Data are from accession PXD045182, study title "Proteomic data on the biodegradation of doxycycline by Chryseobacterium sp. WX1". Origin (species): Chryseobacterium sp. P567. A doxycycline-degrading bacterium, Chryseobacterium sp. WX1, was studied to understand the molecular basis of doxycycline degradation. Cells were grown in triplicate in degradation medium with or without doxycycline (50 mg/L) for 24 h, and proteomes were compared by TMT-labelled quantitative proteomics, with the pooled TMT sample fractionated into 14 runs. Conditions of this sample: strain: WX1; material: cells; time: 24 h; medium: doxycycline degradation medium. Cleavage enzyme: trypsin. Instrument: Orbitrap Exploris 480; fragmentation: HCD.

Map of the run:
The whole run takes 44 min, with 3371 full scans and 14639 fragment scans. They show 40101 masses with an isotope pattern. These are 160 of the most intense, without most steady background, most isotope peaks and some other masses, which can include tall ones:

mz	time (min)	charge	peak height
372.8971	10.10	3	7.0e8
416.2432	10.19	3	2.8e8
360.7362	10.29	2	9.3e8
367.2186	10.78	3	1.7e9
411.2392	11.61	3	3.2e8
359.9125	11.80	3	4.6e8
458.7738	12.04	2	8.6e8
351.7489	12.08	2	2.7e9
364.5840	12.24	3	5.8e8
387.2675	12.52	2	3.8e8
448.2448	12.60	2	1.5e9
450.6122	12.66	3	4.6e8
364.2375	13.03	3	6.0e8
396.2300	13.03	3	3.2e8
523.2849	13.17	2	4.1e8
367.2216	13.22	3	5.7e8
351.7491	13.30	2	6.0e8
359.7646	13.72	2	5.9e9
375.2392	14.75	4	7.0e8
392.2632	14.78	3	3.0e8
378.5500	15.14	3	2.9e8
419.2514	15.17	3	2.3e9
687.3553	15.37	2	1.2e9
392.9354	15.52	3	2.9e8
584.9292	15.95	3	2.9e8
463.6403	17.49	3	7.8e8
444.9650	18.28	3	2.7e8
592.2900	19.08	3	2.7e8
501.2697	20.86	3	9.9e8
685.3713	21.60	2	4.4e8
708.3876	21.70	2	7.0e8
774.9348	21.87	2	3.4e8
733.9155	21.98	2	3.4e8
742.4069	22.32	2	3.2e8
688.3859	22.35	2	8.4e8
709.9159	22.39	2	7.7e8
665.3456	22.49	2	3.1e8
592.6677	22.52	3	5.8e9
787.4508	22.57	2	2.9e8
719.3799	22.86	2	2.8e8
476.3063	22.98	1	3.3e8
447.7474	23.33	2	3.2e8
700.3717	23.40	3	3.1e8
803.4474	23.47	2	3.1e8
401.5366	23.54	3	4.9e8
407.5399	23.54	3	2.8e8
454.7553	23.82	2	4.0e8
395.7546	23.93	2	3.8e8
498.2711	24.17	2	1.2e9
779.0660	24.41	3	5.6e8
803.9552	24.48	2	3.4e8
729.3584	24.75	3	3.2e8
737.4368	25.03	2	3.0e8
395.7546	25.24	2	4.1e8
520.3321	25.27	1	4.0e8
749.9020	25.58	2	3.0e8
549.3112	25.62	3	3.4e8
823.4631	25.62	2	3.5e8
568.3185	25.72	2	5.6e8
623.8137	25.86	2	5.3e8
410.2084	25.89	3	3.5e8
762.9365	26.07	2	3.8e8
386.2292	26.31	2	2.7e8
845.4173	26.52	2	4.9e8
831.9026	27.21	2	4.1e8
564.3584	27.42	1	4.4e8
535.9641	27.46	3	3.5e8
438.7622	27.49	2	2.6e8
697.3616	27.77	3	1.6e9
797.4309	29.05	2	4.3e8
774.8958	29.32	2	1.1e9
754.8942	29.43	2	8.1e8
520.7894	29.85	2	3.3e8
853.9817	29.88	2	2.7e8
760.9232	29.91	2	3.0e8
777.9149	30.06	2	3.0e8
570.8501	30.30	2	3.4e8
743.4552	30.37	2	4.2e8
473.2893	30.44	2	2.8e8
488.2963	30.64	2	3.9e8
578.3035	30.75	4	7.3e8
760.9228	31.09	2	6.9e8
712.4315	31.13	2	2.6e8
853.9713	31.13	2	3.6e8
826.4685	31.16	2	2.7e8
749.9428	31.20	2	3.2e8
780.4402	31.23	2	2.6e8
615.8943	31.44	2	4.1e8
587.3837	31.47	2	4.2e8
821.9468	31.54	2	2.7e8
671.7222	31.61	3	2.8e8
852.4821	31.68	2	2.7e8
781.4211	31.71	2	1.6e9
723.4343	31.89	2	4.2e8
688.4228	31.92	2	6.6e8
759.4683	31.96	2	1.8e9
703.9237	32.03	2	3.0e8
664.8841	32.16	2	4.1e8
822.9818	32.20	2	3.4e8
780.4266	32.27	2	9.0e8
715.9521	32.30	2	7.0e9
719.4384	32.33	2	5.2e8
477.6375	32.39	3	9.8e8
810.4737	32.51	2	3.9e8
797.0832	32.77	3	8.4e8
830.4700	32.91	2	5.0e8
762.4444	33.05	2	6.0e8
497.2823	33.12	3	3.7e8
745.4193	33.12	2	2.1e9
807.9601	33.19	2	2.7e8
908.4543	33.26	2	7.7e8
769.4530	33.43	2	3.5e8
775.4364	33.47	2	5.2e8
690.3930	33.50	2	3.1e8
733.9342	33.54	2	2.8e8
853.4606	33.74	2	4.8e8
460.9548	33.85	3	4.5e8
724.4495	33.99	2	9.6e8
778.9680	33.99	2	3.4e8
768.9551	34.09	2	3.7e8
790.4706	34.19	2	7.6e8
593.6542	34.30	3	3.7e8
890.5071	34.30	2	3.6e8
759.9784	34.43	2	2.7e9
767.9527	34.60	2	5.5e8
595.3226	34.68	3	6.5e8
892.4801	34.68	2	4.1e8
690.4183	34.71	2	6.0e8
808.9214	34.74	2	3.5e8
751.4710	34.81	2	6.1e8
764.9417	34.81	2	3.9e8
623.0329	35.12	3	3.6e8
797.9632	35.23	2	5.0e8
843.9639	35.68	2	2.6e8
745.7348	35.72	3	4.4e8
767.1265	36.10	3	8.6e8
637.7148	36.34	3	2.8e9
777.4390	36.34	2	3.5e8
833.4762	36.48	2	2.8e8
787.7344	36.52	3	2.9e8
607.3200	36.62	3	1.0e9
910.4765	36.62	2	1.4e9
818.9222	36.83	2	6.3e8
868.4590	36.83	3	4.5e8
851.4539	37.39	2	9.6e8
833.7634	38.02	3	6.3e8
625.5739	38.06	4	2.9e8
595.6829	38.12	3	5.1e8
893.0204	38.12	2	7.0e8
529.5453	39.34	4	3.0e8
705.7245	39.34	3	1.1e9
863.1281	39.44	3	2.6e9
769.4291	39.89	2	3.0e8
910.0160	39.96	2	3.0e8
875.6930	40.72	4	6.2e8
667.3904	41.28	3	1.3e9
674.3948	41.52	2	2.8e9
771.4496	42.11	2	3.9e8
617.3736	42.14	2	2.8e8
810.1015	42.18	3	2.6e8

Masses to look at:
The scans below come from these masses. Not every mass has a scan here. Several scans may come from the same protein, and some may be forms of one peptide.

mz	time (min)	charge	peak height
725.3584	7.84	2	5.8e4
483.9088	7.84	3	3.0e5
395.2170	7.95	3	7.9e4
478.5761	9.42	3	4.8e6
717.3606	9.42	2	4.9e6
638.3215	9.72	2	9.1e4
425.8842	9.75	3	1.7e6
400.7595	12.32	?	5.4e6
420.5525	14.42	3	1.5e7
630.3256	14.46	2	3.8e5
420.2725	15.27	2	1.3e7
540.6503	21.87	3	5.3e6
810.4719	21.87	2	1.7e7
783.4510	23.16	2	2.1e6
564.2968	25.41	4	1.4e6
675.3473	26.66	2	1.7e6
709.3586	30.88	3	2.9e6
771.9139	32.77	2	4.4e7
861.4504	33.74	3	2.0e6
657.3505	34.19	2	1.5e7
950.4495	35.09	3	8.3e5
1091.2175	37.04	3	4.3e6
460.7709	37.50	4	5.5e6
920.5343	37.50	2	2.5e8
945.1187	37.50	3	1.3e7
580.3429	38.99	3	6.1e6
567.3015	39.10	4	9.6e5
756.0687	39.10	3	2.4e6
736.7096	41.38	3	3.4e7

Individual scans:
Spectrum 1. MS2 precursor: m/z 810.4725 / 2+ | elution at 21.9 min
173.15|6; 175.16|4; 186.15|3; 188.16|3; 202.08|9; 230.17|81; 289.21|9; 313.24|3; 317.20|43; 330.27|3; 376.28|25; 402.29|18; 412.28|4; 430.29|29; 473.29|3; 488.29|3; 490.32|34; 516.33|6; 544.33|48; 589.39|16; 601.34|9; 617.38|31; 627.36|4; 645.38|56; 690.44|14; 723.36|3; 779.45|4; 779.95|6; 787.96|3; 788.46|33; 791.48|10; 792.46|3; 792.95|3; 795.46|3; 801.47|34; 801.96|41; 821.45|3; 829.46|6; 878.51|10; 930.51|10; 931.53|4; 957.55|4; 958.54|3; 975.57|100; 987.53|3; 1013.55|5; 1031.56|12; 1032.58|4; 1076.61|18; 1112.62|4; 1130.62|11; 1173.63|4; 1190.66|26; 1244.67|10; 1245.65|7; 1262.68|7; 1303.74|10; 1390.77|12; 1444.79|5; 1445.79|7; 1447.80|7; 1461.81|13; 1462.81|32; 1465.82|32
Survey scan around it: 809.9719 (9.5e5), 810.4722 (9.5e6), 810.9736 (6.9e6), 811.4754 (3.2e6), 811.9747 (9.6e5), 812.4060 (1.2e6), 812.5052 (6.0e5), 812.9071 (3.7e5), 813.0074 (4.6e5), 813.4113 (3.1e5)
Matched peaks: 376.28 (y(1)+ +K(tmt)) | 490.32 (y(2)+ +N) | 589.39 (y(3)+ +V) | 690.44 (y(4)+ +T) | 791.48 (y(5)+ +T) | 878.51 (y(6)+ +S) | 975.57 (y(7)+ +P) | 488.29 (y(7)++) | 1076.61 (y(8)+ +T) | 1190.66 (y(9)+ +N) | 1303.74 (y(10)+ +I) | 317.20 (b(1)+ +(tmt)-S) | 430.29 (b(2)+ +I) | 544.33 (b(3)+ +N) | 645.38 (b(4)+ +T) | 829.46 (b(6)+ +PS) | 930.51 (b(7)+ +T) | 1031.56 (b(8)+ +T) | 1130.62 (b(9)+ +V) | 1244.67 (b(10)+ +N) | 473.29 (y(2)-NH3+) | 957.55 (y(7)-H2O+) | 958.54 (y(7)-NH3+) | 1173.63 (y(9)-NH3+) | 412.28 (b(2)-H2O+) | 627.36 (b(4)-H2O+) | 1013.55 (b(8)-H2O+) | 1112.62 (b(9)-H2O+) | 289.21 (a(1)+) | 402.29 (a(2)+) | 516.33 (a(3)+) | 617.38 (a(4)+) | 801.47 (precursor-H2O++) | 801.96 (precursor-NH3++) | 230.17 (whole tag)
Candidate sequences:
1) (tmt)-SINTPSTTVNK(tmt) (high, 99%)
From: acetyl-CoA C-acetyltransferase (EU348_02640, A0A411DIA1, Chryseobacterium indologenes)

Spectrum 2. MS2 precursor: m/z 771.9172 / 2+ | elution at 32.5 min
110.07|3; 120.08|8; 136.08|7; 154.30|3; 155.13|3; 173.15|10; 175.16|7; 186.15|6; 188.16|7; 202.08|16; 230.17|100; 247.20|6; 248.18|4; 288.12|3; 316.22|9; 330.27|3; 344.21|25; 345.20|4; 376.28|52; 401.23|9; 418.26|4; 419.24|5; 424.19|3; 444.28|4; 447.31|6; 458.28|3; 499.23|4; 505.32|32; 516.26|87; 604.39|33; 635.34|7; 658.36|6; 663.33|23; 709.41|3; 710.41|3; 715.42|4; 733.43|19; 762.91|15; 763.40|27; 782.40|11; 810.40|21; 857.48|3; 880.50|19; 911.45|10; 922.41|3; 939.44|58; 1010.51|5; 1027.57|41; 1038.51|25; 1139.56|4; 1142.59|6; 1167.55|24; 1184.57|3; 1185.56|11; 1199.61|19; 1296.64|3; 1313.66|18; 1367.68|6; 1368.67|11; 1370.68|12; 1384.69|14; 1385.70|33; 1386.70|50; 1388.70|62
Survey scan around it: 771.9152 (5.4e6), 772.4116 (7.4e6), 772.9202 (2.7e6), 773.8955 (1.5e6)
Matched peaks: 376.28 (y(1)+ +K(tmt)) | 505.32 (y(2)+ +E) | 604.39 (y(3)+ +V) | 733.43 (y(4)+ +E) | 880.50 (y(5)+ +F) | 1027.57 (y(6)+ +F) | 1142.59 (y(7)+ +D) | 1199.61 (y(8)+ +G) | 344.21 (b(1)+ +(tmt)-N) | 401.23 (b(2)+ +G) | 516.26 (b(3)+ +D) | 663.33 (b(4)+ +F) | 810.40 (b(5)+ +F) | 939.44 (b(6)+ +E) | 1038.51 (b(7)+ +V) | 1167.55 (b(8)+ +E) | 715.42 (y(4)-H2O+) | 499.23 (b(3)-NH3+) | 922.41 (b(6)-NH3+) | 316.22 (a(1)+) | 635.34 (a(4)+) | 782.40 (a(5)+) | 911.45 (a(6)+) | 1010.51 (a(7)+) | 1139.56 (a(8)+) | 762.91 (precursor-H2O++) | 763.40 (precursor-NH3++) | 424.19 (int FFE) | 120.08 (imm(F)) | 230.17 (whole tag)
Candidate sequences:
1) (tmt)-NGDFFEVEK(tmt) (high, 99%)
From: YceI family protein (EU348_16200, A0A411DQK2, Chryseobacterium indologenes)

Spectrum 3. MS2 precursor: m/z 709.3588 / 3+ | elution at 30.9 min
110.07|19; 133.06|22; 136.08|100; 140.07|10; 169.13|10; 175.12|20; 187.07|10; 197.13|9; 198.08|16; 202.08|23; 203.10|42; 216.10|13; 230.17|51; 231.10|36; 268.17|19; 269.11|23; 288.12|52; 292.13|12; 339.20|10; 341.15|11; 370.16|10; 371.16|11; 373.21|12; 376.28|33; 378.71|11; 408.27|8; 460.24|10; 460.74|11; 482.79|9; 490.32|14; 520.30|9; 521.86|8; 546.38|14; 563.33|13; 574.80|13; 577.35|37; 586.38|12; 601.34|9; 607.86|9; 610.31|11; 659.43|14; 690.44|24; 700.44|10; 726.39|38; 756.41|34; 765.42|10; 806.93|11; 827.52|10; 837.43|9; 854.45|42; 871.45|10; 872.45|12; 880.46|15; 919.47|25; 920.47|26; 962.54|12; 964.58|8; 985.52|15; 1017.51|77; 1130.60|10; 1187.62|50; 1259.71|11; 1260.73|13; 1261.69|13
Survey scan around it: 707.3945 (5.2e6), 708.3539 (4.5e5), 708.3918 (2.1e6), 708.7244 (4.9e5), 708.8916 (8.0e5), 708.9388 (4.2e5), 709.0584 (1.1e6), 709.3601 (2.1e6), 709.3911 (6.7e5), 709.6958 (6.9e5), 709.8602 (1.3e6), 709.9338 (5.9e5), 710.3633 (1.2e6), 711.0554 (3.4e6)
Matched peaks: 133.06 (y(1)+ +N) | 601.34 (b(4)+) | 827.52 (b(6)+ +IL) | 964.58 (b(7)+ +H) | 482.79 (b(7)++) | 607.86 (b(9)++ +LH) | 765.42 (b(12)++ +AED) | 880.46 (b(14)++ +TE) | 187.07 (y(2)-NH3+) | 756.41 (b(12)-H2O++) | 806.93 (b(13)-H2O++) | 871.45 (b(14)-H2O++) | 110.07 (imm(H)) | 136.08 (imm(Y)) | 230.17 (whole tag)
Candidate sequences:
1) (tmt)-LSGNILHLHAEDTEYAN (low, 50%)
From: Beta sliding clamp (dnaN, A0A1Z3W2L5, Chryseobacterium indologenes), if the peptide is right

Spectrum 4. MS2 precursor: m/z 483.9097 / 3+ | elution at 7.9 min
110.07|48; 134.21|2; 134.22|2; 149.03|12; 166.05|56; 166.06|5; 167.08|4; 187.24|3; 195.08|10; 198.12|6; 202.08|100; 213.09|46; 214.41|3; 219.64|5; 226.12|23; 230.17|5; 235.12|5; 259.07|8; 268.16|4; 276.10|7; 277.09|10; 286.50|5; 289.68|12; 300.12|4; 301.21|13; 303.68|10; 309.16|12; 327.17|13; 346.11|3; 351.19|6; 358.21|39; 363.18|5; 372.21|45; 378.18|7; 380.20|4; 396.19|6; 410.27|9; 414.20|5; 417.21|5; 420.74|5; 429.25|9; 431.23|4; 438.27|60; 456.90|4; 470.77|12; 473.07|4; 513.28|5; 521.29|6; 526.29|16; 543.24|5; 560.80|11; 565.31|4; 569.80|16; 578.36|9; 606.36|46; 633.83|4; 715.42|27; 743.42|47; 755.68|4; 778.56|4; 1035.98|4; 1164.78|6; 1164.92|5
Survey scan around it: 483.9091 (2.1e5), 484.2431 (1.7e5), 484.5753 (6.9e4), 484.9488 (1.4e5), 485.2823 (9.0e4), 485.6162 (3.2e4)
Matched peaks: 166.05 (y(1)+ +M(ox)) | 301.21 (b(1)+ +(tmt)-A) | 438.27 (b(2)+ +H) | 219.64 (b(2)++) | 268.16 (b(3)++ +P) | 606.36 (b(4)+ +A) | 303.68 (b(4)++) | 743.42 (b(5)+ +H) | 372.21 (b(5)++) | 420.74 (b(6)++ +P) | 276.10 (y(2)-H2O+) | 277.09 (y(2)-NH3+) | 526.29 (b(8)-H2O++) | 569.80 (b(9)-H2O++) | 633.83 (b(10)-H2O++) | 410.27 (a(2)+) | 578.36 (a(4)+) | 715.42 (a(5)+) | 198.12 (int PQ-CO) | 226.12 (int PQ) | 235.12 (int HP) | 309.16 (int PQT-H2O) | 327.17 (int PQT) | 363.18 (int HPQ) | 414.20 (int PQTS) | 110.07 (imm(H)) | 230.17 (whole tag)
Candidate sequences:
1) (tmt)-AHPAHPQTSQM(ox) (high, 98%)
From: Aldehyde dehydrogenase (NADP(+)) (EG352_03675, A0AAD0YUL6, Chryseobacterium indologenes)

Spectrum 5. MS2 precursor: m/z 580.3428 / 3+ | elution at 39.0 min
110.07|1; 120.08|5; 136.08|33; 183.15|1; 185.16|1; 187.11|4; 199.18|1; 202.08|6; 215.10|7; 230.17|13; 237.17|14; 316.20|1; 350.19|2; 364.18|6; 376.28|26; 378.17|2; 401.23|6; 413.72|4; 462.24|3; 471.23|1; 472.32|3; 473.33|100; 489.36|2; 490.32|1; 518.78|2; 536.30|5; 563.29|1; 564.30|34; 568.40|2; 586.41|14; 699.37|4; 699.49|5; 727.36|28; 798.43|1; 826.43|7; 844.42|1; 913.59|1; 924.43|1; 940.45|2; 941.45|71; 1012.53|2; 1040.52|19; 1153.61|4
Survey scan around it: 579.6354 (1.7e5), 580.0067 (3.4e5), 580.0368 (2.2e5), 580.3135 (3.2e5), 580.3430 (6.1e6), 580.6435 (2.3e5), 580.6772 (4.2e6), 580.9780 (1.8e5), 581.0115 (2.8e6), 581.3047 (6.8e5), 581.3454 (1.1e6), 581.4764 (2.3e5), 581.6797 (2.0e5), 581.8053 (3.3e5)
Matched peaks: 376.28 (y(1)+ +K(tmt)) | 473.33 (y(2)+ +P) | 237.17 (y(2)++) | 586.41 (y(3)+ +L) | 699.49 (y(4)+ +I) | 913.59 (y(6)+ +DV) | 401.23 (b(2)+ +(tmt)-GN) | 564.30 (b(3)+ +Y) | 727.36 (b(4)+ +Y) | 826.43 (b(5)+ +V) | 941.45 (b(6)+ +D) | 1040.52 (b(7)+ +V) | 1153.61 (b(8)+ +I) | 568.40 (y(3)-H2O+) | 924.43 (b(6)-NH3+) | 536.30 (a(3)+) | 699.37 (a(4)+) | 798.43 (a(5)+) | 1012.53 (a(7)+) | 187.11 (int VD-CO) | 215.10 (int VD) | 378.17 (int YVD) | 136.08 (imm(Y)) | 230.17 (whole tag)
Candidate sequences:
1) (tmt)-GNYYVDVILPK(tmt) (medium, 65%)
2) (tmt)-GNYYVDVLLPK(tmt) (very low, 35%)
From: HlyD family efflux transporter periplasmic adaptor subunit (EU348_20230, A0A411DSM0, Chryseobacterium indologenes)

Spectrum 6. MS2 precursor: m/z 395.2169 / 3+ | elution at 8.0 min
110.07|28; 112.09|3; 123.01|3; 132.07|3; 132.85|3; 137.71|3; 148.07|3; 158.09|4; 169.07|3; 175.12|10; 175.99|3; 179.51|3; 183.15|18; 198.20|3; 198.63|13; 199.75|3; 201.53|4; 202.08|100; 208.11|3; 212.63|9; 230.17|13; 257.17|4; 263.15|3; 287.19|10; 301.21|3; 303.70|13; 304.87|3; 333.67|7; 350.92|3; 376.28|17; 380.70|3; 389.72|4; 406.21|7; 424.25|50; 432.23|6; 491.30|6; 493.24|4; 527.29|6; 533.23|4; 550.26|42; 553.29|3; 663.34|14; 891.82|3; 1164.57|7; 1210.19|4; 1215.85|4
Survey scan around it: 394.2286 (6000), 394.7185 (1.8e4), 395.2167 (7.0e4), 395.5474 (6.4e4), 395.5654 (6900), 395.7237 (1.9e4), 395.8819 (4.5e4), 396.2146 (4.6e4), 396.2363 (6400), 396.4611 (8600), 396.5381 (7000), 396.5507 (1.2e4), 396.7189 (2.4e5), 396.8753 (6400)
Matched peaks: 175.12 (y(1)+ +R) | 406.21 (y(4)+ +SGS) | 493.24 (y(5)+ +S) | 550.26 (y(6)+ +G) | 663.34 (y(7)+ +L) | 380.70 (y(8)++ +P) | 287.19 (b(1)+ +(tmt)-G) | 424.25 (b(2)+ +H) | 212.63 (b(2)++) | 158.09 (y(1)-NH3+) | 533.23 (y(6)-NH3+) | 110.07 (imm(H)) | 112.09 (imm(R-NH3)) | 230.17 (whole tag)
Candidate sequences:
1) (tmt)-GHPLGSSGSR (high, 99%)
From: acetyl-CoA C-acetyltransferase (EU348_02640, A0A411DIA1, Chryseobacterium indologenes)

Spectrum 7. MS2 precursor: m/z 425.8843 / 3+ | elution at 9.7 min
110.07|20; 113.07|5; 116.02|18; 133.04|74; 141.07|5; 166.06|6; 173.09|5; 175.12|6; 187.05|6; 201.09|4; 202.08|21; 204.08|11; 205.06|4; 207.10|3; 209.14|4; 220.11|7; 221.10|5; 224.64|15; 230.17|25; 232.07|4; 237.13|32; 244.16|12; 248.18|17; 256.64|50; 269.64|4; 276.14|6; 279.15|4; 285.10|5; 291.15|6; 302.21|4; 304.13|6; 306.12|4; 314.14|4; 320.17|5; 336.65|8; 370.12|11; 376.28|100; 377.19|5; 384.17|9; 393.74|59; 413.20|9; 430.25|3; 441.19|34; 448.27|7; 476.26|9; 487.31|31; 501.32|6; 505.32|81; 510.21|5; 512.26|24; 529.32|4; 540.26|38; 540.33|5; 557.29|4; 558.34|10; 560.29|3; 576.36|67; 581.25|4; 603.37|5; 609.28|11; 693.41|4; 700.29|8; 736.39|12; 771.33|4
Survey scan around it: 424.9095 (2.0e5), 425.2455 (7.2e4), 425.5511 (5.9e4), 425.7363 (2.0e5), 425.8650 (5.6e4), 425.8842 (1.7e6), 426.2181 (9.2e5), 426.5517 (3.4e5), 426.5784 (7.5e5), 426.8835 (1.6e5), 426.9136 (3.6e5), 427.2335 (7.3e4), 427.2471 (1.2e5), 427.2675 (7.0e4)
Matched peaks: 376.28 (y(1)+ +K(tmt)) | 505.32 (y(2)+ +E) | 576.36 (y(3)+ +A) | 736.39 (y(4)+ +C(cam)) | 237.13 (b(2)+ +VH) | 384.17 (b(3)+ +M(ox)) | 441.19 (b(4)+ +G) | 221.10 (b(4)++) | 540.26 (b(5)+ +V) | 700.29 (b(6)+ +C(cam)) | 771.33 (b(7)+ +A) | 487.31 (y(2)-H2O+) | 244.16 (y(2)-H2O++) | 558.34 (y(3)-H2O+) | 320.17 (b(3)-CH4SO+) | 377.19 (b(4)-CH4SO+) | 476.26 (b(5)-CH4SO+) | 209.14 (a(2)+) | 413.20 (a(4)+) | 512.26 (a(5)+) | 173.09 (int AE-CO) | 201.09 (int AE) | 204.08 (int C(cam)A-CO) | 205.06 (int M(ox)G) | 232.07 (int C(cam)A) | 285.10 (int HM(ox)) | 304.13 (int M(ox)GV) | 110.07 (imm(H)) | 133.04 (imm(C(cam))) | 230.17 (whole tag)
Candidate sequences:
1) VHM(ox)GVC(cam)AEK(tmt) (high, 99%)
From: acetyl-CoA C-acetyltransferase (EU348_02640, A0A411DIA1, Chryseobacterium indologenes)

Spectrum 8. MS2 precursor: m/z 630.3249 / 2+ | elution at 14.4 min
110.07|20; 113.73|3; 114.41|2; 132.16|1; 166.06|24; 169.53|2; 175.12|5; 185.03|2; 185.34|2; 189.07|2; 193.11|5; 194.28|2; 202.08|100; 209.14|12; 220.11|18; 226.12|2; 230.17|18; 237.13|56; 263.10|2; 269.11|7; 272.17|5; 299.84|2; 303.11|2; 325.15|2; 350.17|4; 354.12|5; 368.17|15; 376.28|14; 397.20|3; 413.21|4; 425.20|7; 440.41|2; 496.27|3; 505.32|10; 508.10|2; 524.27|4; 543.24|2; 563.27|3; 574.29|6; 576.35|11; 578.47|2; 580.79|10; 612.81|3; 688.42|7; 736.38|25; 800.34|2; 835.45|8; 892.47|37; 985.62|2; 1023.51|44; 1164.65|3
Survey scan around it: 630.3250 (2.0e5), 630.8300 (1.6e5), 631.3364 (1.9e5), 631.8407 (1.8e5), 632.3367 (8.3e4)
Relative to scan 7, this peptide measures about 16.00 Da lighter. Shared peaks include that scan's b(2)+, y(1)+, y(2)+, y(3)+ and y(4)+. Shifted by that mass: that scan's b(3)+ to 368.17, b(4)+ to 425.20, b(5)+ to 524.27.
Matched peaks: 376.28 (y(1)+ +K(tmt)) | 505.32 (y(2)+ +E) | 576.35 (y(3)+ +A) | 736.38 (y(4)+ +C(cam)) | 835.45 (y(5)+ +V) | 892.47 (y(6)+ +G) | 1023.51 (y(7)+ +M) | 580.79 (y(8)++ +H) | 237.13 (b(2)+ +VH) | 368.17 (b(3)+ +M) | 425.20 (b(4)+ +G) | 524.27 (b(5)+ +V) | 350.17 (b(3)-H2O+) | 209.14 (a(2)+) | 397.20 (a(4)+) | 496.27 (a(5)+) | 189.07 (int MG) | 269.11 (int HM) | 110.07 (imm(H)) | 230.17 (whole tag)
Candidate sequences:
1) VHMGVC(cam)AEK(tmt) (high, 99%)
From: acetyl-CoA C-acetyltransferase (EU348_02640, A0A411DIA1, Chryseobacterium indologenes)

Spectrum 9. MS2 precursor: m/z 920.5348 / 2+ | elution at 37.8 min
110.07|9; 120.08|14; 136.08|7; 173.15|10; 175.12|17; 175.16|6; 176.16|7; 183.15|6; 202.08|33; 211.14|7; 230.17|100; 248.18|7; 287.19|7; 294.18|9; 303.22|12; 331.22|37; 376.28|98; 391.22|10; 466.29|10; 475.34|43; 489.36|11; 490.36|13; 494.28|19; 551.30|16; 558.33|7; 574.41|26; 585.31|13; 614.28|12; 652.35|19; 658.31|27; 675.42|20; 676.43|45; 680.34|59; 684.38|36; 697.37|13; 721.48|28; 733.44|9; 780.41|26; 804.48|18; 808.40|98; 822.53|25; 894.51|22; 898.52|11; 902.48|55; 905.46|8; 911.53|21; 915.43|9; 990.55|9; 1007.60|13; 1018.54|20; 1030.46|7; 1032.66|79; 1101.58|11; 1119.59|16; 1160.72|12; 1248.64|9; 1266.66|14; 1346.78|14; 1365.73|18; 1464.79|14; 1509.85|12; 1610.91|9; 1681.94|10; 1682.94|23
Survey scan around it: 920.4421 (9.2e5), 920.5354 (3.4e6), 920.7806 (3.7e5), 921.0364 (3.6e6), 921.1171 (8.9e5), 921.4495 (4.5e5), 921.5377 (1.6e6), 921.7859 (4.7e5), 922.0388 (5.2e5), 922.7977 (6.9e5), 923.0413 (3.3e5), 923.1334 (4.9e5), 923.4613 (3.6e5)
Matched peaks: 376.28 (y(1)+ +K(tmt)) | 475.34 (y(2)+ +V) | 574.41 (y(3)+ +V) | 721.48 (y(4)+ +F) | 822.53 (y(5)+ +T) | 1032.66 (y(7)+ +PL) | 1160.72 (y(8)+ +Q) | 1346.78 (y(10)+ +GE) | 1509.85 (y(11)+ +Y) | 331.22 (b(1)+ +(tmt)-T) | 494.28 (b(2)+ +Y) | 551.30 (b(3)+ +G) | 680.34 (b(4)+ +E) | 808.40 (b(5)+ +Q) | 905.46 (b(6)+ +P) | 1018.54 (b(7)+ +L) | 1119.59 (b(8)+ +T) | 1266.66 (b(9)+ +F) | 1365.73 (b(10)+ +V) | 1464.79 (b(11)+ +V) | 1101.58 (b(8)-H2O+) | 1248.64 (b(9)-H2O+) | 303.22 (a(1)+) | 466.29 (a(2)+) | 652.35 (a(4)+) | 780.41 (a(5)+) | 990.55 (a(7)+) | 911.53 (precursor-H2O++) | 183.15 (int PL-CO) | 211.14 (int PL) | 558.33 (int PLTFV) | 120.08 (imm(F)) | 136.08 (imm(Y)) | 230.17 (whole tag)
Candidate sequences:
1) (tmt)-TYGEQPLTFVVK(tmt) (high, 99%)
From: Beta sliding clamp (dnaN, A0A1Z3W2L5, Chryseobacterium indologenes)

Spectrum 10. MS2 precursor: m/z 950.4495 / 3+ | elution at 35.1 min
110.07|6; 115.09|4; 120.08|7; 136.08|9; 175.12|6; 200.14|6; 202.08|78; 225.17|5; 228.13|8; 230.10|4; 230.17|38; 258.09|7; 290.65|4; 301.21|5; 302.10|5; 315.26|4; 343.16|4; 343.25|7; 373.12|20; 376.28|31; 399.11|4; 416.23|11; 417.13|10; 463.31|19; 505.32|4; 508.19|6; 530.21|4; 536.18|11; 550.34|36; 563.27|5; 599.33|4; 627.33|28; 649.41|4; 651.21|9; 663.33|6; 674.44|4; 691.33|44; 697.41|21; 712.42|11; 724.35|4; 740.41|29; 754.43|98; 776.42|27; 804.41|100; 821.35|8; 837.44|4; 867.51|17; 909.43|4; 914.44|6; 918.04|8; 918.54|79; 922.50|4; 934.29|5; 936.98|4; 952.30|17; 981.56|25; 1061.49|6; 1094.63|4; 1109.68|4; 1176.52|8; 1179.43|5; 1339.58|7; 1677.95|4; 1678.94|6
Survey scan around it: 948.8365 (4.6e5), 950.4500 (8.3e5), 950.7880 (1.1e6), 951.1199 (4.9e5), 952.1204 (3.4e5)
Matched peaks: 376.28 (y(1)+ +K(tmt)) | 463.31 (y(2)+ +S) | 550.34 (y(3)+ +S) | 697.41 (y(4)+ +F) | 754.43 (y(5)+ +G) | 867.51 (y(6)+ +I) | 981.56 (y(7)+ +N) | 1094.63 (y(8)+ +I) | 301.21 (b(1)+ +(tmt)-A) | 416.23 (b(2)+ +D) | 563.27 (b(3)+ +M(ox)) | 691.33 (b(4)+ +Q) | 804.41 (b(5)+ +I) | 1061.49 (b(7)+ +PC(cam)) | 1176.52 (b(8)+ +D) | 1339.58 (b(9)+ +Y) | 627.33 (b(4)-CH4SO+) | 740.41 (b(5)-CH4SO+) | 663.33 (a(4)+) | 776.42 (a(5)+) | 200.14 (int IN-CO) | 228.13 (int IN) | 230.10 (int PC(cam)-CO) | 258.09 (int PC(cam)) | 302.10 (int N(deam)GE) | 343.16 (int DIN) | 373.12 (int PC(cam)D) | 417.13 (int N(deam)GED) | 536.18 (int PC(cam)DY) | 651.21 (int PC(cam)DYN(deam)) | 120.08 (imm(F)) | 136.08 (imm(Y)) | 230.17 (whole tag)
Candidate sequences:
1) (tmt)-ADM(ox)QIPC(cam)DYN(deam)GEDINIGFSSK(tmt) (fairly high, 90%)
From: Beta sliding clamp (dnaN, A0A1Z3W2L5, Chryseobacterium indologenes)

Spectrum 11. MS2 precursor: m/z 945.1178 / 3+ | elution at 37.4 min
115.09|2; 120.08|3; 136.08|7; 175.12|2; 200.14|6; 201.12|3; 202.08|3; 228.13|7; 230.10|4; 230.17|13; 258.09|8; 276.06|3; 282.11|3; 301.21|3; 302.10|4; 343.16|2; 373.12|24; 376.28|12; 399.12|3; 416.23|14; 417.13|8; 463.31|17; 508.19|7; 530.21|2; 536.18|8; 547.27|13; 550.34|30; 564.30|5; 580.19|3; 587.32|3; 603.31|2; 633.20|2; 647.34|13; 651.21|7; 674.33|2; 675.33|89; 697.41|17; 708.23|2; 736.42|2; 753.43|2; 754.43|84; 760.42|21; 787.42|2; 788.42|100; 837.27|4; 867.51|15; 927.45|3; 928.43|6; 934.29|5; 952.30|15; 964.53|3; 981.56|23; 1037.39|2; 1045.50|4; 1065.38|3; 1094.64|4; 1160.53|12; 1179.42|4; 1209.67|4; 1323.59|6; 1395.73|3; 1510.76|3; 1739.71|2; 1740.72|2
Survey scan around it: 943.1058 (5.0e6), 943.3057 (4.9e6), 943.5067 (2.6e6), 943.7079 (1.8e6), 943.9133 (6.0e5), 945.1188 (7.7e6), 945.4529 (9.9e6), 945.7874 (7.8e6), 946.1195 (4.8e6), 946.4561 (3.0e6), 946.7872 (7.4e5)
Relative to scan 10, this peptide measures about 16.00 Da lighter. The peaks in common include that scan's y(1)+, y(2)+, y(3)+, y(4)+, y(5)+, y(6)+, y(7)+ and y(8)+. Moved by the same mass: that scan's b(3)+ to 547.27, b(4)+ to 675.33, b(5)+ to 788.42, b(7)+ to 1045.50, b(8)+ to 1160.53.
Matched peaks: 376.28 (y(1)+ +K(tmt)) | 463.31 (y(2)+ +S) | 550.34 (y(3)+ +S) | 697.41 (y(4)+ +F) | 754.43 (y(5)+ +G) | 867.51 (y(6)+ +I) | 981.56 (y(7)+ +N) | 1094.64 (y(8)+ +I) | 1209.67 (y(9)+ +D) | 1395.73 (y(11)+ +GE) | 1510.76 (y(12)+ +N(deam)) | 301.21 (b(1)+ +(tmt)-A) | 416.23 (b(2)+ +D) | 547.27 (b(3)+ +M) | 675.33 (b(4)+ +Q) | 788.42 (b(5)+ +I) | 1045.50 (b(7)+ +PC(cam)) | 1160.53 (b(8)+ +D) | 1323.59 (b(9)+ +Y) | 1739.71 (b(13)+) | 736.42 (y(5)-H2O+) | 964.53 (y(7)-NH3+) | 647.34 (a(4)+) | 760.42 (a(5)+) | 200.14 (int IN-CO) | 228.13 (int IN) | 230.10 (int PC(cam)-CO) | 258.09 (int PC(cam)) | 276.06 (int C(cam)D) | 302.10 (int N(deam)GE) | 343.16 (int DIN) | 373.12 (int PC(cam)D) | 417.13 (int N(deam)GED) | 536.18 (int PC(cam)DY) | 651.21 (int PC(cam)DYN(deam)) | 708.23 (int PC(cam)DYN(deam)G) | 120.08 (imm(F)) | 136.08 (imm(Y)) | 230.17 (whole tag) | 1740.72 (b(13)+ isotope)
Candidate sequences:
1) (tmt)-ADMQIPC(cam)DYN(deam)GEDINIGFSSK(tmt) (high, 98%)
From: Beta sliding clamp (dnaN, A0A1Z3W2L5, Chryseobacterium indologenes)

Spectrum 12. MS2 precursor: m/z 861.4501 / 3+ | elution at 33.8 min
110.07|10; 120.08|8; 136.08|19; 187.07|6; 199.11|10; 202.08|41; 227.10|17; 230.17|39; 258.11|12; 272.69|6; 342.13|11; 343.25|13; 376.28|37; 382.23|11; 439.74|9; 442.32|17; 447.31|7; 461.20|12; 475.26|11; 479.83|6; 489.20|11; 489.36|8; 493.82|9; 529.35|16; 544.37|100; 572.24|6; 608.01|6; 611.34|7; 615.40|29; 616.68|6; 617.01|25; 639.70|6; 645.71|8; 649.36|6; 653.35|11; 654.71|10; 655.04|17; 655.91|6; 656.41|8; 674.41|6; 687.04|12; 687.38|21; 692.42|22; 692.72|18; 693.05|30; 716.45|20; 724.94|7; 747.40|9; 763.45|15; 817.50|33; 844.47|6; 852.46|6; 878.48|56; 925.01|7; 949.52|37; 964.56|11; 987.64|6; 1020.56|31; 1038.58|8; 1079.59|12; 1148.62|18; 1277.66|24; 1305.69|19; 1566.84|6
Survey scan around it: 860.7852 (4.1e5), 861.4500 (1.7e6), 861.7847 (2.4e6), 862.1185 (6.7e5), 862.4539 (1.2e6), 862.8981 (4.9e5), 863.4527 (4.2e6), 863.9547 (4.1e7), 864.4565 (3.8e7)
Matched peaks: 376.28 (y(1)+ +K(tmt)) | 447.31 (y(2)+ +A) | 544.37 (y(3)+ +P) | 272.69 (y(3)++) | 615.40 (y(4)+ +A) | 716.45 (y(5)+ +T) | 817.50 (y(6)+ +T) | 964.56 (y(7)+ +F) | 1079.59 (y(8)+ +N(deam)) | 1305.69 (y(10)+ +PE) | 653.35 (y(10)++) | 343.25 (b(1)+ +(tmt)-I) | 442.32 (b(2)+ +V) | 529.35 (b(3)+ +S) | 692.42 (b(4)+ +Y) | 763.45 (b(5)+ +A) | 878.48 (b(6)+ +D) | 949.52 (b(7)+ +A) | 1020.56 (b(8)+ +A) | 1148.62 (b(9)+ +Q) | 1277.66 (b(10)+ +E) | 674.41 (b(4)-H2O+) | 187.07 (int AD) | 199.11 (int EP-CO) | 227.10 (int EP) | 258.11 (int QE) | 342.13 (int PEN(deam)) | 489.20 (int PEN(deam)F) | 120.08 (imm(F)) | 136.08 (imm(Y)) | 230.17 (whole tag)
Candidate sequences:
1) (tmt)-IVSYADAAQEPEN(deam)FTTAPAK(tmt) (high, 99%)
From: acetyl-CoA C-acetyltransferase (EU348_02640, A0A411DIA1, Chryseobacterium indologenes)

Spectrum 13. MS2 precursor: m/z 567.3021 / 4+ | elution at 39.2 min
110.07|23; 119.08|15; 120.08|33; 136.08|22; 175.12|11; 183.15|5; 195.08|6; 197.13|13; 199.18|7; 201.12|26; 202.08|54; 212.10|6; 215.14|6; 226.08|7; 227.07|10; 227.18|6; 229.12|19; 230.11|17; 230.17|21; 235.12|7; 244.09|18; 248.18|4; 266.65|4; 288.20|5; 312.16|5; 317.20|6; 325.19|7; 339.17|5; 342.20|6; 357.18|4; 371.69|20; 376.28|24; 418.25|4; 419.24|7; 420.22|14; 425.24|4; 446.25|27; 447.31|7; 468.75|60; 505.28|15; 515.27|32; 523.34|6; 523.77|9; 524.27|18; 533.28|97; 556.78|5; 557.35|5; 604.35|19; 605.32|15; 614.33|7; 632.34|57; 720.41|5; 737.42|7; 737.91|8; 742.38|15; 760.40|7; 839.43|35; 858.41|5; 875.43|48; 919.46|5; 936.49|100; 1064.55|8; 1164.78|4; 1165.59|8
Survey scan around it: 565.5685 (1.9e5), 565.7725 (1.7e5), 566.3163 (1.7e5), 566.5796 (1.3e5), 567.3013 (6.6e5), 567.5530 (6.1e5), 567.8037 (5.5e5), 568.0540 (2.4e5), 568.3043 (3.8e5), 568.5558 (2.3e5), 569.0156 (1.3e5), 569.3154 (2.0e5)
Matched peaks: 175.12 (y(1)+ +R) | 288.20 (y(2)+ +I) | 419.24 (y(3)+ +M) | 605.32 (y(4)+ +W) | 742.38 (y(5)+ +H) | 371.69 (y(5)++) | 839.43 (y(6)+ +P) | 420.22 (y(6)++) | 936.49 (y(7)+ +P) | 468.75 (y(7)++) | 1064.55 (y(8)+ +Q) | 1165.59 (y(9)+ +T) | 317.20 (b(1)+ +(tmt)-S) | 446.25 (b(2)+ +E) | 533.28 (b(3)+ +S) | 632.34 (b(4)+ +V) | 760.40 (b(5)+ +Q) | 875.43 (b(6)+ +D) | 919.46 (y(7)-NH3+) | 524.27 (y(8)-NH3++) | 515.27 (b(3)-H2O+) | 614.33 (b(4)-H2O+) | 858.41 (b(6)-NH3+) | 418.25 (a(2)+) | 505.28 (a(3)+) | 604.35 (a(4)+) | 197.13 (int LT-H2O) | 199.18 (int IL-CO) | 201.12 (int DI-CO) | 212.10 (int TQ-H2O) | 215.14 (int LT) | 227.18 (int IL) | 229.12 (int DI) | 230.11 (int TQ) | 235.12 (int PH) | 244.09 (int QD) | 342.20 (int DIL) | 357.18 (int QDI) | 110.07 (imm(H)) | 230.17 (whole tag)
Candidate sequences:
1) (tmt)-SESVQDILTQPPHWMIR (high, 99%)
From: HlyD family efflux transporter periplasmic adaptor subunit (EU348_20230, A0A411DSM0, Chryseobacterium indologenes)

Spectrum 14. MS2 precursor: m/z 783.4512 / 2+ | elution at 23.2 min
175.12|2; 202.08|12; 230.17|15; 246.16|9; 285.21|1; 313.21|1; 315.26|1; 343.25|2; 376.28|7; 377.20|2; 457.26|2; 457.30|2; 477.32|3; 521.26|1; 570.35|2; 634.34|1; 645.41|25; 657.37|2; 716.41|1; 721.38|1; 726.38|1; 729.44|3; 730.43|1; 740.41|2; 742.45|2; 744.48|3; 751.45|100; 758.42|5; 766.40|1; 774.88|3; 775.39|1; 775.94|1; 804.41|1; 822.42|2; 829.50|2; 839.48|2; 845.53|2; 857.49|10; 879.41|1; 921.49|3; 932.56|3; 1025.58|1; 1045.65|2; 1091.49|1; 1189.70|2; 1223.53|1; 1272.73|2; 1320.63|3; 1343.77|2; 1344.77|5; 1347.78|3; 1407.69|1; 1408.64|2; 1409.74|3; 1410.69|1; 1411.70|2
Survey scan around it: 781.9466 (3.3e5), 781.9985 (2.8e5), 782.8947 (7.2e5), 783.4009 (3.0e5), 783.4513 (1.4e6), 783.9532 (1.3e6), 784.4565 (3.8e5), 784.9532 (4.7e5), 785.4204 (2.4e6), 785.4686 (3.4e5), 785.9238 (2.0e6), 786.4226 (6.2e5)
Matched peaks: 376.28 (y(1)+ +K(tmt)) | 477.32 (y(2)+ +T) | 645.41 (y(4)+ +PA) | 744.48 (y(5)+ +V) | 845.53 (y(6)+ +T) | 932.56 (y(7)+ +S) | 1045.65 (y(8)+ +L) | 1189.70 (y(10)+ +GS) | 377.20 (b(1)+ +(tmt)-M(ox)) | 521.26 (b(3)+ +GS) | 634.34 (b(4)+ +L) | 721.38 (b(5)+ +S) | 822.42 (b(6)+ +T) | 921.49 (b(7)+ +V) | 457.26 (b(3)-CH4SO+) | 570.35 (b(4)-CH4SO+) | 657.37 (b(5)-CH4SO+) | 758.42 (b(6)-CH4SO+) | 804.41 (b(6)-H2O+) | 857.49 (b(7)-CH4SO+) | 1025.58 (b(9)-CH4SO+) | 751.45 (precursor-CH4SO++) | 230.17 (whole tag)
Candidate sequences:
1) (tmt)-M(ox)GSLSTVPATK(tmt) (high, 99%)
From: acetyl-CoA C-acetyltransferase (EU348_02640, A0A411DIA1, Chryseobacterium indologenes)

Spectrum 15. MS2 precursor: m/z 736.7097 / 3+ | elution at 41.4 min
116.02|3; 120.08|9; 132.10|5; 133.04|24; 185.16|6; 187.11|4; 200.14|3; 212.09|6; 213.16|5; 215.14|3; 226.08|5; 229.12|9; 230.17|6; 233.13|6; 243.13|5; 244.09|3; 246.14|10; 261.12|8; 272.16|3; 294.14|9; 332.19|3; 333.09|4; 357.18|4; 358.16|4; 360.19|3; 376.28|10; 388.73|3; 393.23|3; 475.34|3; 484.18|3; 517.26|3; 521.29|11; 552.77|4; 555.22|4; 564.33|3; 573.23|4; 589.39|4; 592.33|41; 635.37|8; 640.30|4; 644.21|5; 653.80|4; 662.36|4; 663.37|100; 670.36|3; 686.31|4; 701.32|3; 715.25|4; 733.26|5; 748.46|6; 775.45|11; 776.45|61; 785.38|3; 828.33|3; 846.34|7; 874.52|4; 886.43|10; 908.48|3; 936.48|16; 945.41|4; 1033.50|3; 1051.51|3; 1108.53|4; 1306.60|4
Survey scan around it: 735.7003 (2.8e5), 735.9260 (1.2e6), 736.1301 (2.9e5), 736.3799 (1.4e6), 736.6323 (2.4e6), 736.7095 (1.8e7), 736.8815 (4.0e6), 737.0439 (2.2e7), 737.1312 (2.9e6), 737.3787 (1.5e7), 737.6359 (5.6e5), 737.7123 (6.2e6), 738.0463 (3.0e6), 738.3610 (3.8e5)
Matched peaks: 132.10 (y(1)+ +L) | 246.14 (y(2)+ +N) | 393.23 (b(1)+ +(tmt)-Y) | 521.29 (b(3)+ +GA) | 592.33 (b(4)+ +A) | 663.37 (b(5)+ +A) | 776.45 (b(6)+ +I) | 936.48 (b(7)+ +C(cam)) | 1051.51 (b(8)+ +N(deam)) | 1108.53 (b(9)+ +G) | 229.12 (y(2)-NH3+) | 357.18 (y(3)-H2O+) | 358.16 (y(3)-NH3+) | 1033.50 (b(8)-H2O+) | 564.33 (a(4)+) | 635.37 (a(5)+) | 748.46 (a(6)+) | 908.48 (a(7)+) | 185.16 (int IV-CO) | 213.16 (int IV) | 215.14 (int IE-CO) | 226.08 (int EN-H2O) | 243.13 (int IE) | 244.09 (int EN) | 272.16 (int SAI) | 333.09 (int C(cam)N(deam)G) | 133.04 (imm(C(cam))) | 230.17 (whole tag)
Candidate sequences:
1) (tmt)-YGAAAIC(cam)N(deam)GGGGASAIVIENL (low, 50%)
2) (tmt)-YGAAAIC(cam)N(deam)GGGGASAIVIENI (low, 50%)
From: acetyl-CoA C-acetyltransferase (EU348_02640, A0A411DIA1, Chryseobacterium indologenes)

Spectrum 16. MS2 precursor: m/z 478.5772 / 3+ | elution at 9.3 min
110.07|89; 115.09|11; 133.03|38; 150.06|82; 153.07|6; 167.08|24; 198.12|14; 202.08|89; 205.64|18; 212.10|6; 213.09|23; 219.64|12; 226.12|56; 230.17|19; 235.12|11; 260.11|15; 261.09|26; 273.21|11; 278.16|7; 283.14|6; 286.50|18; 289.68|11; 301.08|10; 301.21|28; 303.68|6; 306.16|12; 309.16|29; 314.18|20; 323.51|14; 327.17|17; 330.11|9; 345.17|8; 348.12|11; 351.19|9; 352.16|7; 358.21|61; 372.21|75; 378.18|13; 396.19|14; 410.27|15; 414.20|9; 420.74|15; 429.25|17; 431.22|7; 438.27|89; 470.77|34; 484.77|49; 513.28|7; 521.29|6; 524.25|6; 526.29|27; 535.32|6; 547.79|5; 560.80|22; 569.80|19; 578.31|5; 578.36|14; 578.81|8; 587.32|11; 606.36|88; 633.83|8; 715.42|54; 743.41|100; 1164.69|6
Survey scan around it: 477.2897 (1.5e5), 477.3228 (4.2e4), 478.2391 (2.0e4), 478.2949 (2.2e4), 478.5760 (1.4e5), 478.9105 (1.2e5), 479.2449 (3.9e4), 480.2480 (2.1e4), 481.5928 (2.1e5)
Relative to scan 4, this peptide measures about 16.00 Da lighter. The peaks in common include that scan's b(1)+, b(2)+, b(2)++, b(4)+, b(4)++, b(5)+, b(5)++ and b(6)++. Moved by the same mass: scan 4's y(1)+ to 150.06.
Matched peaks: 150.06 (y(1)+ +M) | 301.21 (b(1)+ +(tmt)-A) | 438.27 (b(2)+ +H) | 219.64 (b(2)++) | 535.32 (b(3)+ +P) | 606.36 (b(4)+ +A) | 303.68 (b(4)++) | 743.41 (b(5)+ +H) | 372.21 (b(5)++) | 420.74 (b(6)++ +P) | 484.77 (b(7)++ +Q) | 578.81 (b(9)++ +TS) | 260.11 (y(2)-H2O+) | 261.09 (y(2)-NH3+) | 348.12 (y(3)-NH3+) | 526.29 (b(8)-H2O++) | 569.80 (b(9)-H2O++) | 633.83 (b(10)-H2O++) | 273.21 (a(1)+) | 410.27 (a(2)+) | 578.36 (a(4)+) | 715.42 (a(5)+) | 198.12 (int PQ-CO) | 226.12 (int PQ) | 235.12 (int HP) | 306.16 (int HPA) | 309.16 (int PQT-H2O) | 327.17 (int PQT) | 414.20 (int PQTS) | 110.07 (imm(H)) | 230.17 (whole tag)
Candidate sequences:
1) (tmt)-AHPAHPQTSQM (high, 99%)
From: Aldehyde dehydrogenase (NADP(+)) (EG352_03675, A0AAD0YUL6, Chryseobacterium indologenes)

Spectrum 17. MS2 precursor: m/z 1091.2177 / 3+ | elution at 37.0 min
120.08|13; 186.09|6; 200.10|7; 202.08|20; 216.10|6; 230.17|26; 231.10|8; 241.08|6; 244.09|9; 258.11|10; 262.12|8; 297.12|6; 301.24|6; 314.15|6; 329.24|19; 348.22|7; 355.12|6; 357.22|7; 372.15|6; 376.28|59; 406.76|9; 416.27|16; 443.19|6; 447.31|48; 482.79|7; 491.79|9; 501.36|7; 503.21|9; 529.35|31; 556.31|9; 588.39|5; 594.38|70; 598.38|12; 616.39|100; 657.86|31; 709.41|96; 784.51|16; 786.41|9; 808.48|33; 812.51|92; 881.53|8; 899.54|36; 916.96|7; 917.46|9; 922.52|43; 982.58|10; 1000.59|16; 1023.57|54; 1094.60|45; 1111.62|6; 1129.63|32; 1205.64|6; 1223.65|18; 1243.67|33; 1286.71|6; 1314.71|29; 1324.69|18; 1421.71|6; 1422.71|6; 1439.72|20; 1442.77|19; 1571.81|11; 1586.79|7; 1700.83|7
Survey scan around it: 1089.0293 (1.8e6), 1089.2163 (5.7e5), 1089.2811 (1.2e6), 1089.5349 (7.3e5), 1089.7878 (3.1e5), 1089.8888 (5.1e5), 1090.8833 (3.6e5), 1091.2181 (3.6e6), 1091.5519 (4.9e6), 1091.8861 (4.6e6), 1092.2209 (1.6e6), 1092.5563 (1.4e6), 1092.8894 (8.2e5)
Matched peaks: 376.28 (y(1)+ +K(tmt)) | 447.31 (y(2)+ +A) | 594.38 (y(3)+ +F) | 709.41 (y(4)+ +D) | 808.48 (y(5)+ +V) | 922.52 (y(6)+ +N) | 1023.57 (y(7)+ +T) | 1094.60 (y(8)+ +A) | 1223.65 (y(9)+ +E) | 1324.69 (y(10)+ +T) | 1439.72 (y(11)+ +D) | 1586.79 (y(12)+ +F) | 1700.83 (y(13)+ +N) | 329.24 (b(1)+ +(tmt)-V) | 416.27 (b(2)+ +S) | 529.35 (b(3)+ +L) | 616.39 (b(4)+ +S) | 812.51 (b(6)+ +PV) | 899.54 (b(7)+ +S) | 1000.59 (b(8)+ +T) | 1129.63 (b(9)+ +E) | 1243.67 (b(10)+ +N) | 1314.71 (b(11)+ +A) | 1442.77 (b(12)+ +Q) | 1571.81 (b(13)+ +E) | 1205.64 (y(9)-H2O+) | 1421.71 (y(11)-H2O+) | 1422.71 (y(11)-NH3+) | 598.38 (b(4)-H2O+) | 881.53 (b(7)-H2O+) | 982.58 (b(8)-H2O+) | 1111.62 (b(9)-H2O+) | 301.24 (a(1)+) | 501.36 (a(3)+) | 588.39 (a(4)+) | 784.51 (a(6)+) | 1286.71 (a(11)+) | 186.09 (int NA) | 200.10 (int AQ) | 216.10 (int TN) | 231.10 (int TE) | 244.09 (int EN) | 258.11 (int QE) | 262.12 (int NF) | 314.15 (int NAQ) | 372.15 (int QEN) | 443.19 (int ENAQ) | 120.08 (imm(F)) | 230.17 (whole tag)
Candidate sequences:
1) (tmt)-VSLSPVSTENAQENFDTEATNVDFAK(tmt) (high, 99%)
From: Glycoside hydrolase family 92 protein (EU348_17825, A0A411DRH7, Chryseobacterium indologenes)

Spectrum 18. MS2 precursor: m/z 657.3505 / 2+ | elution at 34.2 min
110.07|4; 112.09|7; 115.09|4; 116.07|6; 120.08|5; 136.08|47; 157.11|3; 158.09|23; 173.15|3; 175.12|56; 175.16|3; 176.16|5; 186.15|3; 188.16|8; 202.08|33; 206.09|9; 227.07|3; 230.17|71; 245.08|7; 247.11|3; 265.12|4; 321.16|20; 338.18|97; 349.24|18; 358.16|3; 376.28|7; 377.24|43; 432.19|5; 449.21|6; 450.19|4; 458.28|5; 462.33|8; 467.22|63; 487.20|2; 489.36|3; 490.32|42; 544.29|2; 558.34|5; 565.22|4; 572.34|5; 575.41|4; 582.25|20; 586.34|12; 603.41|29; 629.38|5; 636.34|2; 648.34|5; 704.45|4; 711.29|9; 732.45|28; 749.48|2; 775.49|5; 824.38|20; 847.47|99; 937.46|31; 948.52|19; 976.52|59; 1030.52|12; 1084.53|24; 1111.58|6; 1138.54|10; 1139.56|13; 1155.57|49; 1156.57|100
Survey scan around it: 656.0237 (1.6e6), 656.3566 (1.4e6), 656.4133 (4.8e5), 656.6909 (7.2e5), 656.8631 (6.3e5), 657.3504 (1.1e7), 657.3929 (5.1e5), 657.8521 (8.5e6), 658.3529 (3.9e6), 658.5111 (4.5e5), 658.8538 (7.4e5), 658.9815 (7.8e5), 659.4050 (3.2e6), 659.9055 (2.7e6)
Matched peaks: 175.12 (y(1)+ +R) | 338.18 (y(2)+ +Y) | 467.22 (y(3)+ +E) | 582.25 (y(4)+ +D) | 711.29 (y(5)+ +E) | 824.38 (y(6)+ +L) | 937.46 (y(7)+ +L) | 377.24 (b(1)+ +(tmt)-F) | 490.32 (b(2)+ +L) | 603.41 (b(3)+ +L) | 732.45 (b(4)+ +E) | 847.47 (b(5)+ +D) | 976.52 (b(6)+ +E) | 157.11 (y(1)-H2O+) | 158.09 (y(1)-NH3+) | 321.16 (y(2)-NH3+) | 449.21 (y(3)-H2O+) | 450.19 (y(3)-NH3+) | 565.22 (y(4)-NH3+) | 349.24 (a(1)+) | 462.33 (a(2)+) | 575.41 (a(3)+) | 704.45 (a(4)+) | 948.52 (a(6)+) | 648.34 (precursor-H2O++) | 227.07 (int ED-H2O) | 245.08 (int ED) | 358.16 (int LED) | 487.20 (int LEDE) | 112.09 (imm(R-NH3)) | 120.08 (imm(F)) | 136.08 (imm(Y)) | 230.17 (whole tag)
Candidate sequences:
1) (tmt)-FLLEDEYR (high, 99%)
From: Tyrosine recombinase XerC (xerD, A0A411DP27, Chryseobacterium indologenes)

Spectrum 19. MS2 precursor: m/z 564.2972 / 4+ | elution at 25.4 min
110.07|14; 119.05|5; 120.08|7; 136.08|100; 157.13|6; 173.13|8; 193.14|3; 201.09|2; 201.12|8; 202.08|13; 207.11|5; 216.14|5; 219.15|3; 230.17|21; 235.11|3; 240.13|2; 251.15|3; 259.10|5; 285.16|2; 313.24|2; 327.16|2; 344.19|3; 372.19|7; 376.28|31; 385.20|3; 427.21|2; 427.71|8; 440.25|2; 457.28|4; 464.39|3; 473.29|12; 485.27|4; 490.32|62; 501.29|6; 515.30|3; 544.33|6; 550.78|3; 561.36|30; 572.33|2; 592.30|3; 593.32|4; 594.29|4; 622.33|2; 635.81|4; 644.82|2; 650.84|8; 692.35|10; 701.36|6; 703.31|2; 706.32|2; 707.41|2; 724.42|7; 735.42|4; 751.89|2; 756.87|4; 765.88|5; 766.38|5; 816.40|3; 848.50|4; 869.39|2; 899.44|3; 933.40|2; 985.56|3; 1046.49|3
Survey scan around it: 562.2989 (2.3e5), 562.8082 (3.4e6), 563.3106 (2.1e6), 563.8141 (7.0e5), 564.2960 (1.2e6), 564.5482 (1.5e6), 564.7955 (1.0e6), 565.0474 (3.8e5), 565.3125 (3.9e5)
Matched peaks: 376.28 (y(1)+ +K(tmt)) | 490.32 (y(2)+ +N) | 561.36 (y(3)+ +A) | 724.42 (y(4)+ +Y) | 201.12 (b(2)+ +LS) | 372.19 (b(4)+ +GN) | 485.27 (b(5)+ +I) | 735.42 (b(7)+ +LH) | 848.50 (b(8)+ +L) | 985.56 (b(9)+ +H) | 593.32 (b(11)++ +AE) | 650.84 (b(12)++ +D) | 701.36 (b(13)++ +T) | 765.88 (b(14)++ +E) | 473.29 (y(2)-NH3+) | 544.33 (y(3)-NH3+) | 240.13 (b(3)-H2O+) | 692.35 (b(13)-H2O++) | 756.87 (b(14)-H2O++) | 173.13 (a(2)+) | 344.19 (a(4)+) | 457.28 (a(5)+) | 201.09 (int AE) | 207.11 (int YA-CO) | 235.11 (int YA) | 251.15 (int LH) | 259.10 (int SGN) | 285.16 (int GNI) | 110.07 (imm(H)) | 136.08 (imm(Y)) | 230.17 (whole tag) | 766.38 (b(14)++ isotope)
Candidate sequences:
1) LSGNILHLHAEDTEYANK(tmt) (high, 99%)
From: Beta sliding clamp (dnaN, A0A1Z3W2L5, Chryseobacterium indologenes)

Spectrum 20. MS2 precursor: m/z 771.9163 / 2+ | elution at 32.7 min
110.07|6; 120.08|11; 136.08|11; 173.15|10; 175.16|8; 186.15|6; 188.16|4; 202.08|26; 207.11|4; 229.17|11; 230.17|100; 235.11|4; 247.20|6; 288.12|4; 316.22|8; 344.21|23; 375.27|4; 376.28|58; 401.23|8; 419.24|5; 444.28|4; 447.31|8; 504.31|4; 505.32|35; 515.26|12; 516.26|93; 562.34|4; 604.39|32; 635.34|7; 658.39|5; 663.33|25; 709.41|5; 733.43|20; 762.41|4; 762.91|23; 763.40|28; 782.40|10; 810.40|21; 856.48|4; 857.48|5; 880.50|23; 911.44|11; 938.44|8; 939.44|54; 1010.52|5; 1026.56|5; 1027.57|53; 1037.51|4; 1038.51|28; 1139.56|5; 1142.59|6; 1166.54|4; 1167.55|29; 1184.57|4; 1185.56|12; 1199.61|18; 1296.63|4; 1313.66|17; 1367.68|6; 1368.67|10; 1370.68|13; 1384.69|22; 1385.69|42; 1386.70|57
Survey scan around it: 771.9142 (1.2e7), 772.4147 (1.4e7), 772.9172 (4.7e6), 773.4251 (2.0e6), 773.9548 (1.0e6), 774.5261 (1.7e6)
The same precursor as scan 2 and at about the same time. Recurring here: scan 2's y(1)+, y(2)+, y(3)+, y(4)+, y(5)+, y(6)+, y(7)+ and y(8)+.
Matched peaks: 376.28 (y(1)+ +K(tmt)) | 505.32 (y(2)+ +E) | 604.39 (y(3)+ +V) | 733.43 (y(4)+ +E) | 880.50 (y(5)+ +F) | 1027.57 (y(6)+ +F) | 1142.59 (y(7)+ +D) | 1199.61 (y(8)+ +G) | 344.21 (b(1)+ +(tmt)-N) | 401.23 (b(2)+ +G) | 516.26 (b(3)+ +D) | 663.33 (b(4)+ +F) | 810.40 (b(5)+ +F) | 939.44 (b(6)+ +E) | 1038.51 (b(7)+ +V) | 1167.55 (b(8)+ +E) | 316.22 (a(1)+) | 635.34 (a(4)+) | 782.40 (a(5)+) | 911.44 (a(6)+) | 1010.52 (a(7)+) | 1139.56 (a(8)+) | 762.91 (precursor-H2O++) | 763.40 (precursor-NH3++) | 120.08 (imm(F)) | 230.17 (whole tag)
Candidate sequences:
1) (tmt)-NGDFFEVEK(tmt) (high, 99%)
From: YceI family protein (EU348_16200, A0A411DQK2, Chryseobacterium indologenes)

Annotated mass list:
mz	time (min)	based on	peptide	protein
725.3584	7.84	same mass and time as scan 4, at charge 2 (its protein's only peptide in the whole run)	(tmt)-AHPAHPQTSQM(ox)	Aldehyde dehydrogenase (NADP(+)) (A0AAD0YUL6) (rests on one peptide)
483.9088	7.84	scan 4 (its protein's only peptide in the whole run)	(tmt)-AHPAHPQTSQM(ox)	Aldehyde dehydrogenase (NADP(+)) (A0AAD0YUL6) (rests on one peptide)
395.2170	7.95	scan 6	(tmt)-GHPLGSSGSR	acetyl-CoA C-acetyltransferase (A0A411DIA1)
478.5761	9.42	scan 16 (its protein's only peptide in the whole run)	(tmt)-AHPAHPQTSQM	Aldehyde dehydrogenase (NADP(+)) (A0AAD0YUL6) (rests on one peptide)
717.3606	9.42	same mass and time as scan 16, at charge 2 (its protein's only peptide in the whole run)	(tmt)-AHPAHPQTSQM	Aldehyde dehydrogenase (NADP(+)) (A0AAD0YUL6) (rests on one peptide)
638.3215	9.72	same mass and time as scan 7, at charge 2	VHM(ox)GVC(cam)AEK(tmt)	acetyl-CoA C-acetyltransferase (A0A411DIA1)
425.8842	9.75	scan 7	VHM(ox)GVC(cam)AEK(tmt)	acetyl-CoA C-acetyltransferase (A0A411DIA1)
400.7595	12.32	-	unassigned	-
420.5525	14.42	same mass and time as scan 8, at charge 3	VHMGVC(cam)AEK(tmt)	acetyl-CoA C-acetyltransferase (A0A411DIA1)
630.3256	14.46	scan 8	VHMGVC(cam)AEK(tmt)	acetyl-CoA C-acetyltransferase (A0A411DIA1)
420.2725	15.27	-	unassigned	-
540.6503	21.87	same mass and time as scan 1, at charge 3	(tmt)-SINTPSTTVNK(tmt)	acetyl-CoA C-acetyltransferase (A0A411DIA1)
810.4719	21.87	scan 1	(tmt)-SINTPSTTVNK(tmt)	acetyl-CoA C-acetyltransferase (A0A411DIA1)
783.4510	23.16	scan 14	(tmt)-M(ox)GSLSTVPATK(tmt)	acetyl-CoA C-acetyltransferase (A0A411DIA1)
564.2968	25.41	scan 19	LSGNILHLHAEDTEYANK(tmt)	dnaN
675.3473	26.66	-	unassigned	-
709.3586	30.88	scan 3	(tmt)-LSGNILHLHAEDTEYAN (only a guess)	dnaN, if the peptide is right
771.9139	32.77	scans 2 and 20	(tmt)-NGDFFEVEK(tmt)	YceI family protein (A0A411DQK2)
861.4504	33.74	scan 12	(tmt)-IVSYADAAQEPEN(deam)FTTAPAK(tmt)	acetyl-CoA C-acetyltransferase (A0A411DIA1)
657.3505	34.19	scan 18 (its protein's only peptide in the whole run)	(tmt)-FLLEDEYR	xerD (rests on one peptide)
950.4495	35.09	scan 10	(tmt)-ADM(ox)QIPC(cam)DYN(deam)GEDINIGFSSK(tmt)	dnaN
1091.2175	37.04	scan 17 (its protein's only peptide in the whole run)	(tmt)-VSLSPVSTENAQENFDTEATNVDFAK(tmt)	Glycoside hydrolase family 92 protein (A0A411DRH7) (rests on one peptide)
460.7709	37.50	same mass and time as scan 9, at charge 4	(tmt)-TYGEQPLTFVVK(tmt)	dnaN
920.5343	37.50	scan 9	(tmt)-TYGEQPLTFVVK(tmt)	dnaN
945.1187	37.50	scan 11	(tmt)-ADMQIPC(cam)DYN(deam)GEDINIGFSSK(tmt)	dnaN
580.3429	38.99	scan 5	(tmt)-GNYYVDVILPK(tmt) (I or L uncertain)	HlyD family efflux transporter periplasmic adaptor subunit (A0A411DSM0)
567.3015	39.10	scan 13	(tmt)-SESVQDILTQPPHWMIR	HlyD family efflux transporter periplasmic adaptor subunit (A0A411DSM0)
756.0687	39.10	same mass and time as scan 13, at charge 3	(tmt)-SESVQDILTQPPHWMIR	HlyD family efflux transporter periplasmic adaptor subunit (A0A411DSM0)
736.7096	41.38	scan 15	(tmt)-YGAAAIC(cam)N(deam)GGGGASAIVIENL (I or L uncertain)	acetyl-CoA C-acetyltransferase (A0A411DIA1)

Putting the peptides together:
- Scans 1, 6, 7, 8, 12, 14 and 15: 6 peptides of acetyl-CoA C-acetyltransferase (EU348_02640, A0A411DIA1, Chryseobacterium indologenes). These scans cover residues 18-28, 76-86, 154-162, 275-294, 347-356 and 372-392 of its 392 residues.
- Scans 5 and 13: 2 peptides of HlyD family efflux transporter periplasmic adaptor subunit (EU348_20230, A0A411DSM0, Chryseobacterium indologenes). These scans cover residues 15-31 and 379-389 of its 434 residues.
- Scans 9, 10, 11 and 19: 3 peptides of Beta sliding clamp (dnaN, A0A1Z3W2L5, Chryseobacterium indologenes). These scans cover residues 80-91 and 289-327 of its 376 residues. Scan 3 may belong here too.